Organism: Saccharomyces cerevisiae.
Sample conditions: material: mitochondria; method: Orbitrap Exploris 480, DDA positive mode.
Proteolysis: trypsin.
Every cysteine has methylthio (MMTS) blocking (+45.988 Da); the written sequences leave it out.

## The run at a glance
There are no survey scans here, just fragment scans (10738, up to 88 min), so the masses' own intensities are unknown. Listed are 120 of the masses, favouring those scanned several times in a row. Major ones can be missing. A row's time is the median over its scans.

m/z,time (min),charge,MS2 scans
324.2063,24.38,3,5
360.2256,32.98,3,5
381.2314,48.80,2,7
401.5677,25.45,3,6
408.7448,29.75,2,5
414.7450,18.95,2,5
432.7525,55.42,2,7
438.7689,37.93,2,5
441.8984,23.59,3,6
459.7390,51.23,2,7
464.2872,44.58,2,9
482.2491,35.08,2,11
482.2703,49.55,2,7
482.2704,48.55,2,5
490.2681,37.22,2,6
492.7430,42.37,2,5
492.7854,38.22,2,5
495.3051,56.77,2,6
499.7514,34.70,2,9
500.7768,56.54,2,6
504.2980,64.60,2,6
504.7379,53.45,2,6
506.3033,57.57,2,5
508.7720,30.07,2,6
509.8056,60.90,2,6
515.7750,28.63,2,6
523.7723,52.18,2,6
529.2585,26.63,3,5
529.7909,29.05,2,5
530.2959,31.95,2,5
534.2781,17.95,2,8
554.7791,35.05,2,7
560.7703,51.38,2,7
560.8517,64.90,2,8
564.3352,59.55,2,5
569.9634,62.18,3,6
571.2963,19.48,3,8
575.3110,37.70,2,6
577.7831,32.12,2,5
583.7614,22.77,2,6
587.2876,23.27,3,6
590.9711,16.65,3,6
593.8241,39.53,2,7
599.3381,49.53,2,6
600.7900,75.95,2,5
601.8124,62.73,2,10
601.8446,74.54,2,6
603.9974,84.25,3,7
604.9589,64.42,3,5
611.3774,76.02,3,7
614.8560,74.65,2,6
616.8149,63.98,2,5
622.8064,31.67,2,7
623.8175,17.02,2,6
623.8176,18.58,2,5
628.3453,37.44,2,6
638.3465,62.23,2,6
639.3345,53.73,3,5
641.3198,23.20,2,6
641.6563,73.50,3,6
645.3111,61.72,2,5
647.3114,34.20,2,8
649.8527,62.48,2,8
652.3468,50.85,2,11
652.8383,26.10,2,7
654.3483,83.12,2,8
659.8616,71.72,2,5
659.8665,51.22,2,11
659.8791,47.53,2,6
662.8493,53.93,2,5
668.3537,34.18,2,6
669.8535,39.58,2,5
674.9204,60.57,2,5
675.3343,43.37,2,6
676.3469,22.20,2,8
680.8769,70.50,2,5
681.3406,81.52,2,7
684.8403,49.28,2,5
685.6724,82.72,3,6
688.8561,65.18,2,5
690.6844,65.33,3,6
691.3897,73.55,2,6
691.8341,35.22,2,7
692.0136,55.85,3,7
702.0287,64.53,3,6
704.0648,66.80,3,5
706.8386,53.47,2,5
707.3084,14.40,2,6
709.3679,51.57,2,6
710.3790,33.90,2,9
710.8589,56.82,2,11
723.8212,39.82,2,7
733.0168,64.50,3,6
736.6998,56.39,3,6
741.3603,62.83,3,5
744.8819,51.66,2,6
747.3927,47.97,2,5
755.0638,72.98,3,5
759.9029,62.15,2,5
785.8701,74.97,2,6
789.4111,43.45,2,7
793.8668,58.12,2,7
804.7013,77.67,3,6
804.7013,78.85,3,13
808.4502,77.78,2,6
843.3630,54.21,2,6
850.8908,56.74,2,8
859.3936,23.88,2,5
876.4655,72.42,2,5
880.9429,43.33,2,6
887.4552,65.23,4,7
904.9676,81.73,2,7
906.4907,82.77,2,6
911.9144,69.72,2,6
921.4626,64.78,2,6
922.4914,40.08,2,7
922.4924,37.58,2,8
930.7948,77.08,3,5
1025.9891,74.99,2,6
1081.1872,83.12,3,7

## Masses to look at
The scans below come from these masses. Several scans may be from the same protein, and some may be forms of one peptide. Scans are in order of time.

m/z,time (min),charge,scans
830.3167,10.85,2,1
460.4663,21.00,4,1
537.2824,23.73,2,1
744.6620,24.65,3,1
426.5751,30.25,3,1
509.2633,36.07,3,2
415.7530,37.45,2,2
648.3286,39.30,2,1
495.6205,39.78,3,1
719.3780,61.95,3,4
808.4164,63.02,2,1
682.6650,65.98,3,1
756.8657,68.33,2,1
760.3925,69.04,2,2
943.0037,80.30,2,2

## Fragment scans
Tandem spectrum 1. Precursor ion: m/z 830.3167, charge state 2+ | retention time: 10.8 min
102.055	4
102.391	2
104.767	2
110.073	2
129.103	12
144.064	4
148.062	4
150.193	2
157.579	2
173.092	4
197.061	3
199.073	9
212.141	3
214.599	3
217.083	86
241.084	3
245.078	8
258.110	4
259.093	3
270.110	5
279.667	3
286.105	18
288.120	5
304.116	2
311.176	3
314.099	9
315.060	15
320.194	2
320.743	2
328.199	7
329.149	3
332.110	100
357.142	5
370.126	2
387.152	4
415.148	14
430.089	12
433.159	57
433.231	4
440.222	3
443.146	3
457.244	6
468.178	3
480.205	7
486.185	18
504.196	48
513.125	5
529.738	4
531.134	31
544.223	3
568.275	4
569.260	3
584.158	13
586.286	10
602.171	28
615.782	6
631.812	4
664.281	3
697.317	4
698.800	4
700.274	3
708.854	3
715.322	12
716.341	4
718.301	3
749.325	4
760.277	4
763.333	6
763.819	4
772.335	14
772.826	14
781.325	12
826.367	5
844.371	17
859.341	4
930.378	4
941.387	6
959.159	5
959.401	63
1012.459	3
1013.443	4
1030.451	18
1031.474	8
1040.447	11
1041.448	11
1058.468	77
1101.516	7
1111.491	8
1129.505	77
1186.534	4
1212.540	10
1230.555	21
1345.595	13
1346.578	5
Explained peaks: 148.062 y1, 315.060 y2, 430.089 y3, 531.134 y4, 602.171 y5, 328.199 b3, 457.244 b4, 586.286 b5, 715.322 b6, 844.371 b7, 959.401 b8, 480.205 b8++, 1058.468 b9, 529.738 b9++, 1129.505 b10, 1230.555 b11, 615.782 b11++, 1345.595 b12, 217.083 y2-H3PO4, 332.110 y3-H3PO4, 433.159 y4-H3PO4, 513.125 y4-H2O, 504.196 y5-H3PO4, 584.158 y5-H2O, 718.301 y7-H3PO4, 311.176 b3-NH3, 440.222 b4-NH3, 568.275 b5-H2O, 569.260 b5-NH3, 697.317 b6-H2O, 826.367 b7-H2O, 941.387 b8-H2O, 1040.447 b9-H2O, 1041.448 b9-NH3, 1111.491 b10-H2O, 1212.540 b11-H2O, 664.281 b12-H2O++, 1101.516 a10, 781.325 precursor-H3PO4++, 173.092 int AT, 241.084 int EE-H2O, 245.078 int ED, 258.110 int QE, 259.093 int EE, 270.110 int ATD-H2O, 288.120 int ATD, 329.149 int AQE, 387.152 int QEE, 102.055 immonium E
Suggested sequence: KAQEEEEDVATDS(+79.97)E - high
Protein: Protein YRO2 (YRO2, P38079)

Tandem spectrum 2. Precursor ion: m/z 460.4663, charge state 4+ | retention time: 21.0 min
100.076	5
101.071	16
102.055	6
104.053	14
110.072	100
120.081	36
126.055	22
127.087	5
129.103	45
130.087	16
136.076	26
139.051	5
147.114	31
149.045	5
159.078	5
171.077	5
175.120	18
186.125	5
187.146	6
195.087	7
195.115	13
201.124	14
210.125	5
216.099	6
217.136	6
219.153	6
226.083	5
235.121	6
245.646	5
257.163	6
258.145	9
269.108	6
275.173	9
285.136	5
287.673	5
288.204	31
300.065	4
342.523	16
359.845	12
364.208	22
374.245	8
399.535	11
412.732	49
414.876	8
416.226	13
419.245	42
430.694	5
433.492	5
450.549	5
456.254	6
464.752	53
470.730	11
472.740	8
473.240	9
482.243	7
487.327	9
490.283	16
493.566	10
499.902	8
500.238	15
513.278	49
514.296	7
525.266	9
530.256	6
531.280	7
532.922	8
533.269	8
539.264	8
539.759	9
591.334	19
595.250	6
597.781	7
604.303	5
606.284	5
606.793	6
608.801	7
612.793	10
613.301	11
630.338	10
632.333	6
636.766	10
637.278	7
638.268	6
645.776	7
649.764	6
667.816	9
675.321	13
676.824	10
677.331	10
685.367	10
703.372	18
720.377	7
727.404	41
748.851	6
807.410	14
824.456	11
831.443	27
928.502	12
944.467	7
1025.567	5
Explained peaks: 175.120 y1, 288.204 y2, 419.245 y3, 210.125 y3++, 490.283 y4, 245.646 y4++, 591.334 y5, 720.377 y6, 807.410 y7, 944.467 y8, 472.740 y8++, 606.793 y10++, 675.321 y11++, 450.549 y11+++, 748.851 y12++, 597.781 y10-H2O++, 226.083 b2-H2O, 216.099 a2, 102.055 immonium E, 104.053 immonium M, 110.072 immonium H, 120.081 immonium F, 473.240 y8++ isotope
Suggested sequence: NEVFHMHHSETAMLR - very high
Protein: Glycine dehydrogenase (decarboxylating), mitochondrial (GCV2, P49095)

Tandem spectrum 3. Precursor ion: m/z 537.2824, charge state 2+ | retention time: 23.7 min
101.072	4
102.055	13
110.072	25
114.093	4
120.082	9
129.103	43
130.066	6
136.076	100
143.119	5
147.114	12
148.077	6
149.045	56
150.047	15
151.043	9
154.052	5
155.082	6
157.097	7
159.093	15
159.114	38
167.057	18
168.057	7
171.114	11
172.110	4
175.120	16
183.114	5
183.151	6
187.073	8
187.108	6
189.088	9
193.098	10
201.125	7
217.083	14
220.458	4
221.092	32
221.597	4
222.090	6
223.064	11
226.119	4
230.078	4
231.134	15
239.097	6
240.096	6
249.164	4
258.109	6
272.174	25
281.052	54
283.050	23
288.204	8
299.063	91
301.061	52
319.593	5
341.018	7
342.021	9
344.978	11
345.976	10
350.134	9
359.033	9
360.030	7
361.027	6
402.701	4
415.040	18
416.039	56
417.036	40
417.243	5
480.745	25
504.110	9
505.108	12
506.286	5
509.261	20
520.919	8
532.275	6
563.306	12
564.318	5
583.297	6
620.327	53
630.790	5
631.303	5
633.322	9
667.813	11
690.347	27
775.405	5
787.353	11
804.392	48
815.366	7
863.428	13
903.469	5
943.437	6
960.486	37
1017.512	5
Explained peaks: 175.120 y1, 288.204 y2, 417.243 y3, 532.275 y4, 633.322 y5, 690.347 y6, 804.392 y7, 402.701 y7++, 903.469 y8, 960.486 y9, 480.745 y9++, 171.114 b2, 787.353 y7-NH3, 943.437 y9-NH3, 143.119 a2, 102.055 immonium E
Suggested sequence: LGVNGTDEIR - very high
Protein: Serine/threonine-protein kinase YPK2/YKR2 (YPK2, P18961)

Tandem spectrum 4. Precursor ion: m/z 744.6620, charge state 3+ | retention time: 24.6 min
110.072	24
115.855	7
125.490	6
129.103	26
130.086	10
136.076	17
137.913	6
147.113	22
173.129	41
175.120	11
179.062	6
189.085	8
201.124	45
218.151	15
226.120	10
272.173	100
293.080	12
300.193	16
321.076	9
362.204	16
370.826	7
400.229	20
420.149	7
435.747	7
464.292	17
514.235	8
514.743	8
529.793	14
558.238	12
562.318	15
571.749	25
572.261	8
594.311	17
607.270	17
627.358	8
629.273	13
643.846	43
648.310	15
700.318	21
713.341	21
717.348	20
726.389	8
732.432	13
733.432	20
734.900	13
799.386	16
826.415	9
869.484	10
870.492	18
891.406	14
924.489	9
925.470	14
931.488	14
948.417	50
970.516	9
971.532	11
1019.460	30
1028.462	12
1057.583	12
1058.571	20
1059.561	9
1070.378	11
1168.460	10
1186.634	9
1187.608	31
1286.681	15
Explained peaks: 175.120 y1, 272.173 y2, 648.310 y5, 891.406 y8, 948.417 y9, 1019.460 y10, 558.238 b6, 629.273 b7, 700.318 b8, 799.386 b9, 1028.462 b11
Suggested sequence: APM(+15.99)GANAAVDNNAAGGGEFNDPR - very high
Protein: Coupling of ubiquitin conjugation to ER degradation protein 1 (CUE1, P38428)

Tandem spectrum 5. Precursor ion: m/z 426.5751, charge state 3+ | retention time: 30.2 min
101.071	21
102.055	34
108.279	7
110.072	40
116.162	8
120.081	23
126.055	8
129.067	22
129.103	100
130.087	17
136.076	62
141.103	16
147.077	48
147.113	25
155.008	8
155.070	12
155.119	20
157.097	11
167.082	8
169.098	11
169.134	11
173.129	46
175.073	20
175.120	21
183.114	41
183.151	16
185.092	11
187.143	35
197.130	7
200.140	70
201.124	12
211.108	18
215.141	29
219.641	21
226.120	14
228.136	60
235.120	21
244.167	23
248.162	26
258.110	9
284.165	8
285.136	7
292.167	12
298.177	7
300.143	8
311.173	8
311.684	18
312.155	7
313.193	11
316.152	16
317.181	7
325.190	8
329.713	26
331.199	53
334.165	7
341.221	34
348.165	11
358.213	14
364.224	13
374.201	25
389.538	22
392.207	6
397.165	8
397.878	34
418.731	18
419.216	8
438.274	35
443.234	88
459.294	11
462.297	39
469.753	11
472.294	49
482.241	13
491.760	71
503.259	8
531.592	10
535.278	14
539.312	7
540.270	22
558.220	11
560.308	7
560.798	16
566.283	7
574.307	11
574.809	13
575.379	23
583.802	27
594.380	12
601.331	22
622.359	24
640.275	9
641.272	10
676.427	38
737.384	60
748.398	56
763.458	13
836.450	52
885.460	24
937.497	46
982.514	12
Explained peaks: 147.113 y1, 331.199 y3, 459.294 y4, 622.359 y5, 311.684 y5++, 737.384 y6, 836.450 y7, 418.731 y7++, 937.497 y8, 228.136 b2, 341.221 b3, 129.103 y1-H2O, 130.087 y1-NH3, 313.193 y3-H2O, 157.097 y3-H2O++, 574.307 y10-NH3++, 211.108 b2-NH3, 200.140 a2, 316.152 int TVD, 136.076 immonium Y, 574.809 y10-NH3++ isotope
Suggested sequence: LNITVDYKPSK - very high
Protein: Serine/threonine-protein kinase YPK2/YKR2 (YPK2, P18961)

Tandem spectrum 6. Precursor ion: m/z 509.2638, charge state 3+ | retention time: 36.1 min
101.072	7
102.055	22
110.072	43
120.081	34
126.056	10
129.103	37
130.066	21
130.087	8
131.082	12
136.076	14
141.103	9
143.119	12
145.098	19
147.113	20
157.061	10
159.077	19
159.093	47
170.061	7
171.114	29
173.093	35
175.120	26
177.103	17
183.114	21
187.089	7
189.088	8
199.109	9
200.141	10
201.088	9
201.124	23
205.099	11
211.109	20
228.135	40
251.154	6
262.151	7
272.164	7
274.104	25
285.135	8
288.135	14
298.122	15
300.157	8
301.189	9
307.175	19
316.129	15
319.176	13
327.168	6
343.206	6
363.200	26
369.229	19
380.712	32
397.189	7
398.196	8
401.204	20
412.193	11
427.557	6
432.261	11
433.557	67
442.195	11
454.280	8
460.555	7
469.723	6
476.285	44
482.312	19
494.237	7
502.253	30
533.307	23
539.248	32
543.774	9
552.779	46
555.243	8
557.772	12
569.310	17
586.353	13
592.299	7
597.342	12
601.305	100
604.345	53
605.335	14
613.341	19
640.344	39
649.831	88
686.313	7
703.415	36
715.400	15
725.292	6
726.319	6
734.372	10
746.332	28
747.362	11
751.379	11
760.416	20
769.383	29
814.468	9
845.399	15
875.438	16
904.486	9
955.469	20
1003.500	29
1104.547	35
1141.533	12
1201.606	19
Explained peaks: 175.120 y1, 262.151 y2, 363.200 y3, 476.285 y4, 613.341 y5, 307.175 y5++, 760.416 y6, 380.712 y6++, 875.438 y7, 1003.500 y9, 502.253 y9++, 1104.547 y10, 552.779 y10++, 1201.606 y11, 601.305 y11++, 401.204 y11+++, 649.831 y12++, 433.557 y12+++, 228.135 b2, 543.774 y10-H2O++, 592.299 y11-H2O++, 211.109 b2-NH3, 200.141 a2, 327.168 int PTGA, 442.195 int PTGAD, 539.248 int PPTGAD, 110.072 immonium H, 120.081 immonium F
Suggested sequence: INPPTGADFHITSR - very high
Protein: Protein YRO2 (YRO2, P38079) (or a close relative)

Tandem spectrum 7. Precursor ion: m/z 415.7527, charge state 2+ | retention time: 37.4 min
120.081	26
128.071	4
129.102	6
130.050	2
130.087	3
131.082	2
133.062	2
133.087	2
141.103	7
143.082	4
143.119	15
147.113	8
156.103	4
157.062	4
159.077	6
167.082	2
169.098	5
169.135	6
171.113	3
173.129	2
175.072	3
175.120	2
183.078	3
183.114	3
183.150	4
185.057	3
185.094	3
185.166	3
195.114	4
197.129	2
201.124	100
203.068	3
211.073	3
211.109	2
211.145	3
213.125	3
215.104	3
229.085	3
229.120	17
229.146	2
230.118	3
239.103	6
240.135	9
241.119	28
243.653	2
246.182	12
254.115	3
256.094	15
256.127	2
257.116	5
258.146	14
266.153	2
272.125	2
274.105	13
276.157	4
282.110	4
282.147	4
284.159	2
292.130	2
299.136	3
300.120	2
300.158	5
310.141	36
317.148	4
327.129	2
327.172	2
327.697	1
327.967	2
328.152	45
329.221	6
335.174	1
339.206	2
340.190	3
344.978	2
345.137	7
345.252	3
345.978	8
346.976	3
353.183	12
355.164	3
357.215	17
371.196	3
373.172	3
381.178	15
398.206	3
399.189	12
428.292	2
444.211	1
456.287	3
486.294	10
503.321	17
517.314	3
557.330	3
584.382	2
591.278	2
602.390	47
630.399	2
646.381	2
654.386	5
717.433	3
Explained peaks: 147.113 y1, 246.182 y2, 345.252 y3, 503.321 y5, 602.390 y6, 229.120 b2, 129.102 y1-H2O, 130.087 y1-NH3, 486.294 y5-NH3, 243.653 y5-NH3++, 584.382 y6-H2O, 211.109 b2-H2O, 201.124 a2, 240.135 int VSA-H2O, 258.146 int VSA, 357.215 int VSAV
Suggested sequence: DIVSAVVK - high
Protein: Alcohol dehydrogenase 2 (ADH2, P00331)

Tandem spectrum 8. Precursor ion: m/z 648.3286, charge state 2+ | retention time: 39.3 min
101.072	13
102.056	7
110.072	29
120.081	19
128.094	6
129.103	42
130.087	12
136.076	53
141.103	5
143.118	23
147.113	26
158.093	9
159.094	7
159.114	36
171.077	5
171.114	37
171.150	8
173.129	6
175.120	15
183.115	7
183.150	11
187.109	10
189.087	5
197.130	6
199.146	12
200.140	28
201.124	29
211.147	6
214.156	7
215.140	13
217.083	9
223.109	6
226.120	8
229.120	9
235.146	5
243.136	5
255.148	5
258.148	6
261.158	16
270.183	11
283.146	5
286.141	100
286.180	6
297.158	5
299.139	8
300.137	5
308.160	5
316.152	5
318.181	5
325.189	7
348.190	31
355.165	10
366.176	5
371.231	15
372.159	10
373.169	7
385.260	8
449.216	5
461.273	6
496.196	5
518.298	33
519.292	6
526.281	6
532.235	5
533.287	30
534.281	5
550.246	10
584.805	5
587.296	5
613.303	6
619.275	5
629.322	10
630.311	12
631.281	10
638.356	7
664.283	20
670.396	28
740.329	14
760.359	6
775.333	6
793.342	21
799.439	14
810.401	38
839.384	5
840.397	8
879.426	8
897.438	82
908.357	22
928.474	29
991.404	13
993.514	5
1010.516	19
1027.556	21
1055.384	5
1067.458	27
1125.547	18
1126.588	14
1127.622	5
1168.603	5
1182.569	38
Explained peaks: 147.113 y1, 261.158 y2, 348.190 y3, 461.273 y4, 518.298 y5, 810.401 y7, 897.438 y8, 449.216 y8++, 1010.516 y9, 1125.547 y10, 1182.569 y11, 171.114 b2, 286.141 b3, 129.103 y1-H2O, 130.087 y1-NH3, 629.322 y6-H2O, 630.311 y6-NH3, 879.426 y8-H2O, 760.359 b7-H2O, 143.118 a2, 258.148 a3, 316.152 int DLS, 102.056 immonium E, 136.076 immonium Y
Suggested sequence: LGDLSYEGLSNK - very high
Protein: Mitochondrial GTPase 1 (MTG1, Q03151)

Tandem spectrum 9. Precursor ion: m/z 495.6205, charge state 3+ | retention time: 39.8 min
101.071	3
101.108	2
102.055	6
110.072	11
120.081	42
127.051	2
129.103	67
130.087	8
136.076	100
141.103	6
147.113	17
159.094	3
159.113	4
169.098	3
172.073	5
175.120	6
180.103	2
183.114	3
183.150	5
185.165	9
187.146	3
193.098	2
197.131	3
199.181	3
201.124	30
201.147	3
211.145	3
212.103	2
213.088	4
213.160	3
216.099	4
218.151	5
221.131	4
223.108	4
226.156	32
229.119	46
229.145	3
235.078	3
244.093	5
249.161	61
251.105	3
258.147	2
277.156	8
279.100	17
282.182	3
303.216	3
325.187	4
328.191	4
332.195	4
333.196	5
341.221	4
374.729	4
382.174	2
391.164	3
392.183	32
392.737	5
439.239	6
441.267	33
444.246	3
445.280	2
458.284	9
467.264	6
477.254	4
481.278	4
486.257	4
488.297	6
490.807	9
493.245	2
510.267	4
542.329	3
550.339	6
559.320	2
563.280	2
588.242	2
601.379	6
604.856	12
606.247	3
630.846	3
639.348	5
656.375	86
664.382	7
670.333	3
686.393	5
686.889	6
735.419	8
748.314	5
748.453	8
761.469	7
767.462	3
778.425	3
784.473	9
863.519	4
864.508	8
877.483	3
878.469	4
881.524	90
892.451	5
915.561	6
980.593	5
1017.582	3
Explained peaks: 147.113 y1, 218.151 y2, 332.195 y3, 445.280 y4, 559.320 y5, 656.375 y6, 784.473 y7, 392.737 y7++, 881.524 y8, 441.267 y8++, 980.593 y9, 490.807 y9++, 604.856 y11++, 686.393 y12++, 277.156 b2, 392.183 b3, 129.103 y1-H2O, 130.087 y1-NH3, 201.124 y2-NH3, 639.348 y6-NH3, 864.508 y8-NH3, 249.161 a2, 185.165 int LV-CO, 197.131 int VP, 212.103 int PN, 213.160 int LV, 226.156 int PK, 229.119 int DL, 251.105 int YD-CO, 279.100 int YD, 325.187 int PNI, 328.191 int DLV, 510.267 int PNINA, 550.339 int PKPNI, 664.382 int PKPNIN, 101.108 immonium K, 136.076 immonium Y, 686.889 y12++ isotope
Suggested sequence: LYDLVPKPNINAK - very high
Protein: Growth regulation protein (WHI2, P12611)

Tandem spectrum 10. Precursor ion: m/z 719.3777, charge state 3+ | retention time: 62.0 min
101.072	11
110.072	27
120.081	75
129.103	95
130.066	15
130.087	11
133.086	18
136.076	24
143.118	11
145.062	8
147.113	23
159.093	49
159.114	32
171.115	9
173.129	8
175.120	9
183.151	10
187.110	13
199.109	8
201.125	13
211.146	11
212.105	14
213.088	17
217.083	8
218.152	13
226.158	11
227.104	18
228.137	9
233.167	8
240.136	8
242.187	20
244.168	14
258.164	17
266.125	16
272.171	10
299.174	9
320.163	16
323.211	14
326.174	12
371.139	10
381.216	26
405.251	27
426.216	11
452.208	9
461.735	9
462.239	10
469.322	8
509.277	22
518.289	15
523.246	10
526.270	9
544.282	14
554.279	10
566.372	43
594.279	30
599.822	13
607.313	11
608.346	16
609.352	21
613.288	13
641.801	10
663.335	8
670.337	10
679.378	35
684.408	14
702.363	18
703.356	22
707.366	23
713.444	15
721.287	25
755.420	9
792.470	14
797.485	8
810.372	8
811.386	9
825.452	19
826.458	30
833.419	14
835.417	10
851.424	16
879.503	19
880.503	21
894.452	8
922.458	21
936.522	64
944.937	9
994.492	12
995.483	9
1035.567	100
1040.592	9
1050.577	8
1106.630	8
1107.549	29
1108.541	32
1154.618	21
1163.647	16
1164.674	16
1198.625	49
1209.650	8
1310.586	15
Explained peaks: 147.113 y1, 218.152 y2, 381.216 y3, 509.277 y4, 608.346 y5, 679.378 y6, 792.470 y7, 879.503 y8, 936.522 y9, 1106.630 y11, 1163.647 y12, 266.125 b3, 452.208 b4, 523.246 b5, 594.279 b6, 707.366 b7, 851.424 b9, 426.216 b9++, 922.458 b10, 461.735 b10++, 1107.549 b13, 554.279 b13++, 129.103 y1-H2O, 130.087 y1-NH3, 201.125 y2-NH3, 833.419 b9-H2O, 101.072 a2, 228.137 int GGL, 299.174 int AVQ, 462.239 int AVQY, 110.072 immonium H, 136.076 immonium Y, 159.093 immonium W, 880.503 y8 isotope
Suggested sequence: AGHWAAISGAAGGLGSLAVQYAK - very high
Protein: Alcohol dehydrogenase 2 (ADH2, P00331)

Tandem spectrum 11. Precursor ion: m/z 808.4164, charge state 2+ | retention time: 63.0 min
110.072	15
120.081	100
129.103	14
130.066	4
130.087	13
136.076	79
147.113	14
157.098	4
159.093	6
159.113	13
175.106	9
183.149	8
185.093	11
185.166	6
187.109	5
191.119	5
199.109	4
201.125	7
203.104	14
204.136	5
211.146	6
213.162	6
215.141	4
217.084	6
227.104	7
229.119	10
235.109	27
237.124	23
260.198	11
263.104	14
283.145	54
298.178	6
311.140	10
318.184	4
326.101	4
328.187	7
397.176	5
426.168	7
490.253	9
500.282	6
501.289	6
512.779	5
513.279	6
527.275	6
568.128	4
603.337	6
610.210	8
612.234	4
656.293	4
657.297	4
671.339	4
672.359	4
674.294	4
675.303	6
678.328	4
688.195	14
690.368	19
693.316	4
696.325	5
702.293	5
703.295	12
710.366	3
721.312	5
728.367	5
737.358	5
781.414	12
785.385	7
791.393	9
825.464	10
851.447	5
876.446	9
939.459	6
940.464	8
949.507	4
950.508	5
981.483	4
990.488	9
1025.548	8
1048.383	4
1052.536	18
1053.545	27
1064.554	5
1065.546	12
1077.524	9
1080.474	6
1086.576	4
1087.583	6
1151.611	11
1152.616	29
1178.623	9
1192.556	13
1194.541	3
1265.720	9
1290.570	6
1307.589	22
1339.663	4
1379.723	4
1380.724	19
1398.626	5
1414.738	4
Explained peaks: 237.124 y2, 1025.548 y10, 513.279 y10++, 203.104 b2, 490.253 b5, 728.367 b7, 785.385 b8, 939.459 b10, 1052.536 b11, 1151.611 b12, 1379.723 b14, 690.368 b14++, 185.093 b2-H2O, 298.178 b3-H2O, 175.106 a2, 328.187 int VID, 110.072 immonium H, 120.081 immonium F
Suggested sequence: TTLSSTHGPGIVIDFA - very high
Protein: Large ribosomal subunit protein uL1m (MRPL1, Q04599)

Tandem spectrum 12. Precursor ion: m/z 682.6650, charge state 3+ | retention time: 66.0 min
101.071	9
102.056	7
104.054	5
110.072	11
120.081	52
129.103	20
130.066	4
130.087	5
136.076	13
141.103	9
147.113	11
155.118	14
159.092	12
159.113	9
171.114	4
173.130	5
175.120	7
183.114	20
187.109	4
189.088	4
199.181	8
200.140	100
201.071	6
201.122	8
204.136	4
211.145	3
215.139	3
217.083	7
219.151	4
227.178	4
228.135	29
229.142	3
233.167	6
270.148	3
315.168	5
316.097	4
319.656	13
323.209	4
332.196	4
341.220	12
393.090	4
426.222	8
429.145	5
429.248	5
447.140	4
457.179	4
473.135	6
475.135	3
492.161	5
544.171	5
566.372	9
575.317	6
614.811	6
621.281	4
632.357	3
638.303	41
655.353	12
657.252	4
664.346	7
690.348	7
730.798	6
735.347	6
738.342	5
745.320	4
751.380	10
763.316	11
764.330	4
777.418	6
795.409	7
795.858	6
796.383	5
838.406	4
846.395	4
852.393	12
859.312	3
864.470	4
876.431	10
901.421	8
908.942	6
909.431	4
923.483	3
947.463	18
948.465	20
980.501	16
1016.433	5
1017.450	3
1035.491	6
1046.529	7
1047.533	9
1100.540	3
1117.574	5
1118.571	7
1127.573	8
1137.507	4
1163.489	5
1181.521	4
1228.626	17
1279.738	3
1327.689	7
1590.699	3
Explained peaks: 147.113 y1, 632.357 y5, 923.483 y7, 980.501 y8, 1127.573 y9, 1228.626 y10, 614.811 y10++, 1327.689 y11, 664.346 y11++, 228.135 b2, 129.103 y1-H2O, 130.087 y1-NH3, 777.418 y6-H2O, 200.140 a2, 393.090 int QCD, 492.161 int QCDV, 101.071 immonium Q, 104.054 immonium M, 120.081 immonium F, 136.076 immonium Y
Suggested sequence: NIQCDVVTFGQYMRPTK - high
Protein: Lipoyl synthase, mitochondrial (LIP5, P32875)

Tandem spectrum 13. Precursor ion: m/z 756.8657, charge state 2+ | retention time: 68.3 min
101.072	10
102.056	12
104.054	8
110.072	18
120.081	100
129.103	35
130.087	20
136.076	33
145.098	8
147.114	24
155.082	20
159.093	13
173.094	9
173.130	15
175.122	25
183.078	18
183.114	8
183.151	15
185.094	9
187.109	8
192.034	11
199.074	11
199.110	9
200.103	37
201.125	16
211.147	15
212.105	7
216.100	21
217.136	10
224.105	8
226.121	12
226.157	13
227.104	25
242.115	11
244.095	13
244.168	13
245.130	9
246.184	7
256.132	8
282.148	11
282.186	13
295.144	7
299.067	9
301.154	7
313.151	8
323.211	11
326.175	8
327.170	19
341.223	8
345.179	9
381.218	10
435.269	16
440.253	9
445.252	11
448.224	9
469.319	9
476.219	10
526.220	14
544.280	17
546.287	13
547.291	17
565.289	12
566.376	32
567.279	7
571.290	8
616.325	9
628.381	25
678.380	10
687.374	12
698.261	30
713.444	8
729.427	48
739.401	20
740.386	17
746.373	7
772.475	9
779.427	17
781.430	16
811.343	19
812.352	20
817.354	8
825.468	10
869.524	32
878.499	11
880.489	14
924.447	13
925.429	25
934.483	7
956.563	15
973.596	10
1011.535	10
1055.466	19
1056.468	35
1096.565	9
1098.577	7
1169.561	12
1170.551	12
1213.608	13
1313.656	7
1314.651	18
Explained peaks: 175.122 y1, 526.220 y4, 698.261 y6, 811.343 y7, 924.447 y8, 1055.466 y9, 173.094 b2, 345.179 b4, 155.082 b2-H2O, 226.121 b3-H2O, 327.170 b4-H2O, 440.253 b5-H2O, 571.290 b6-H2O, 145.098 a2, 104.054 immonium M, 812.352 y7 isotope
Suggested sequence: ATATIMLLGDTCTR - high
Protein: Lipoyl synthase, mitochondrial (LIP5, P32875)

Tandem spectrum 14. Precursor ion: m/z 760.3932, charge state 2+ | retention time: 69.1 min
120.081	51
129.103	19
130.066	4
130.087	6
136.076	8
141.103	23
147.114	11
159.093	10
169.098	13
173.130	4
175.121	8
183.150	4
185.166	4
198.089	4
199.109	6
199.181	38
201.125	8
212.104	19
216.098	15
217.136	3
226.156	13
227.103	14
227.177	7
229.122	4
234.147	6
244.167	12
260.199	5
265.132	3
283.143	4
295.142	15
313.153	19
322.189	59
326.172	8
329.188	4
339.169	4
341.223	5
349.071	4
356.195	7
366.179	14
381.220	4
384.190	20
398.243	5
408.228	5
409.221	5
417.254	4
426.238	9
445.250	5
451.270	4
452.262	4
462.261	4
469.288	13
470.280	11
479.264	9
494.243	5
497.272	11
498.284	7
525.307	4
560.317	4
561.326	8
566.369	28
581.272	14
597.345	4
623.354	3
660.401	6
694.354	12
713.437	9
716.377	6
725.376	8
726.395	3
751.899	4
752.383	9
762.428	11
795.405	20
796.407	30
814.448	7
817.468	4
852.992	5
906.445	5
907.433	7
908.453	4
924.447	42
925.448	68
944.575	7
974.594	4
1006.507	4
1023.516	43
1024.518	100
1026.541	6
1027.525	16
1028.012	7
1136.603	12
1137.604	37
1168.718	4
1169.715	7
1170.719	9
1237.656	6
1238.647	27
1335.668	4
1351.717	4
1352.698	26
Explained peaks: 175.121 y1, 322.189 y2, 494.243 y4, 581.272 y5, 694.354 y6, 795.405 y7, 924.447 y8, 1023.516 y9, 1136.603 y10, 1237.656 y11, 169.098 b2, 283.143 b3, 384.190 b4, 497.272 b5, 1026.541 b10, 906.445 y8-H2O, 907.433 y8-NH3, 265.132 b3-H2O, 366.179 b4-H2O, 479.264 b5-H2O, 141.103 a2, 356.195 a4, 295.142 int PNT-H2O, 313.153 int PNT, 426.238 int PNTL, 525.307 int PNTLV, 120.081 immonium F
Suggested sequence: APNTLVETLSGDFR - very high
Protein: Lipoyl synthase, mitochondrial (LIP5, P32875)

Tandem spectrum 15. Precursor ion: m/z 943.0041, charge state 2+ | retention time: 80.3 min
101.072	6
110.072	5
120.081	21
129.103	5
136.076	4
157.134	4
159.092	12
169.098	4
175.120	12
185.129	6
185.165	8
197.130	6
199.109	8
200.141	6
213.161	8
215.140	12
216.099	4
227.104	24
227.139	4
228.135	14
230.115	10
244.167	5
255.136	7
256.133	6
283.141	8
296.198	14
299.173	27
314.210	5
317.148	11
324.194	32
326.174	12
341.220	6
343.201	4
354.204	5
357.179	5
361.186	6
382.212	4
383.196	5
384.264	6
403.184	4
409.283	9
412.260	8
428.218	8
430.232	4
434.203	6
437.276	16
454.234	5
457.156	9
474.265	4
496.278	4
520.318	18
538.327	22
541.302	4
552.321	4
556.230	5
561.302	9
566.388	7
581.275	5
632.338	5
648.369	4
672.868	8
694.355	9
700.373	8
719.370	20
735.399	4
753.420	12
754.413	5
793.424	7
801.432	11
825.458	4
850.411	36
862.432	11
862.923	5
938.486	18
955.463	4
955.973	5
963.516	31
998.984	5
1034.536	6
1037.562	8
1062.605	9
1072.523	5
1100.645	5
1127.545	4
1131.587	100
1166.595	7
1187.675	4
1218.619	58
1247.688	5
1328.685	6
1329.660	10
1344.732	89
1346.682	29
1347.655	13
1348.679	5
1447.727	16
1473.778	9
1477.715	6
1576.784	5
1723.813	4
Explained peaks: 175.120 y1, 434.203 y4, 581.275 y5, 694.355 y6, 793.424 y7, 1062.605 y10, 1247.688 y12, 1344.732 y13, 672.868 y13++, 1473.778 y14, 185.129 b2, 299.173 b3, 412.260 b4, 541.302 b5, 157.134 a2, 384.264 a4, 283.141 int PGQ, 341.220 int LNL, 357.179 int NLE, 382.212 int PGQV, 454.234 int NLEP, 552.321 int PGQVGI, 101.072 immonium Q, 120.081 immonium F
Suggested sequence: ALNLEPGQVGIVLFGSDR - high
Protein: ATP synthase subunit alpha, mitochondrial (ATP1, P07251)

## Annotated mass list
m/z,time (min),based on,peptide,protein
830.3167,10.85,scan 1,KAQEEEEDVATDS(+79.97)E,YRO2
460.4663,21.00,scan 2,NEVFHMHHSETAMLR,GCV2
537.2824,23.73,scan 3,LGVNGTDEIR,YPK2
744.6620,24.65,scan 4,APM(+15.99)GANAAVDNNAAGGGEFNDPR,CUE1
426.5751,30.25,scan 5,LNITVDYKPSK,YPK2
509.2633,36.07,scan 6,INPPTGADFHITSR,YRO2 (or a close relative)
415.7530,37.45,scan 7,DIVSAVVK,ADH2
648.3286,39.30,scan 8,LGDLSYEGLSNK,MTG1
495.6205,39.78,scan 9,LYDLVPKPNINAK,WHI2
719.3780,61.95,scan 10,AGHWAAISGAAGGLGSLAVQYAK,ADH2
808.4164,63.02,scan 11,TTLSSTHGPGIVIDFA,MRPL1
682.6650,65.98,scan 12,NIQCDVVTFGQYMRPTK,LIP5
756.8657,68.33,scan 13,ATATIMLLGDTCTR,LIP5
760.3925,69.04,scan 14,APNTLVETLSGDFR,LIP5
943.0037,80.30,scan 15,ALNLEPGQVGIVLFGSDR,ATP1

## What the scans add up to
- Scans 1 and 6: 2 peptides of Protein YRO2 (YRO2, P38079). These scans cover residues 18-31 and 331-344 of its 344 residues. 1 of the peptides could also come from a close relative.
- Scans 3 and 5: 2 peptides of Serine/threonine-protein kinase YPK2/YKR2 (YPK2, P18961). These scans cover residues 325-335 and 585-594 of its 677 residues.
- Scans 7 and 10: 2 peptides of Alcohol dehydrogenase 2 (ADH2, P00331). These scans cover residues 170-192 and 227-234 of its 348 residues.
- Scans 12, 13 and 14: 3 peptides of Lipoyl synthase, mitochondrial (LIP5, P32875). These scans cover residues 170-183, 248-261 and 342-358 of its 414 residues.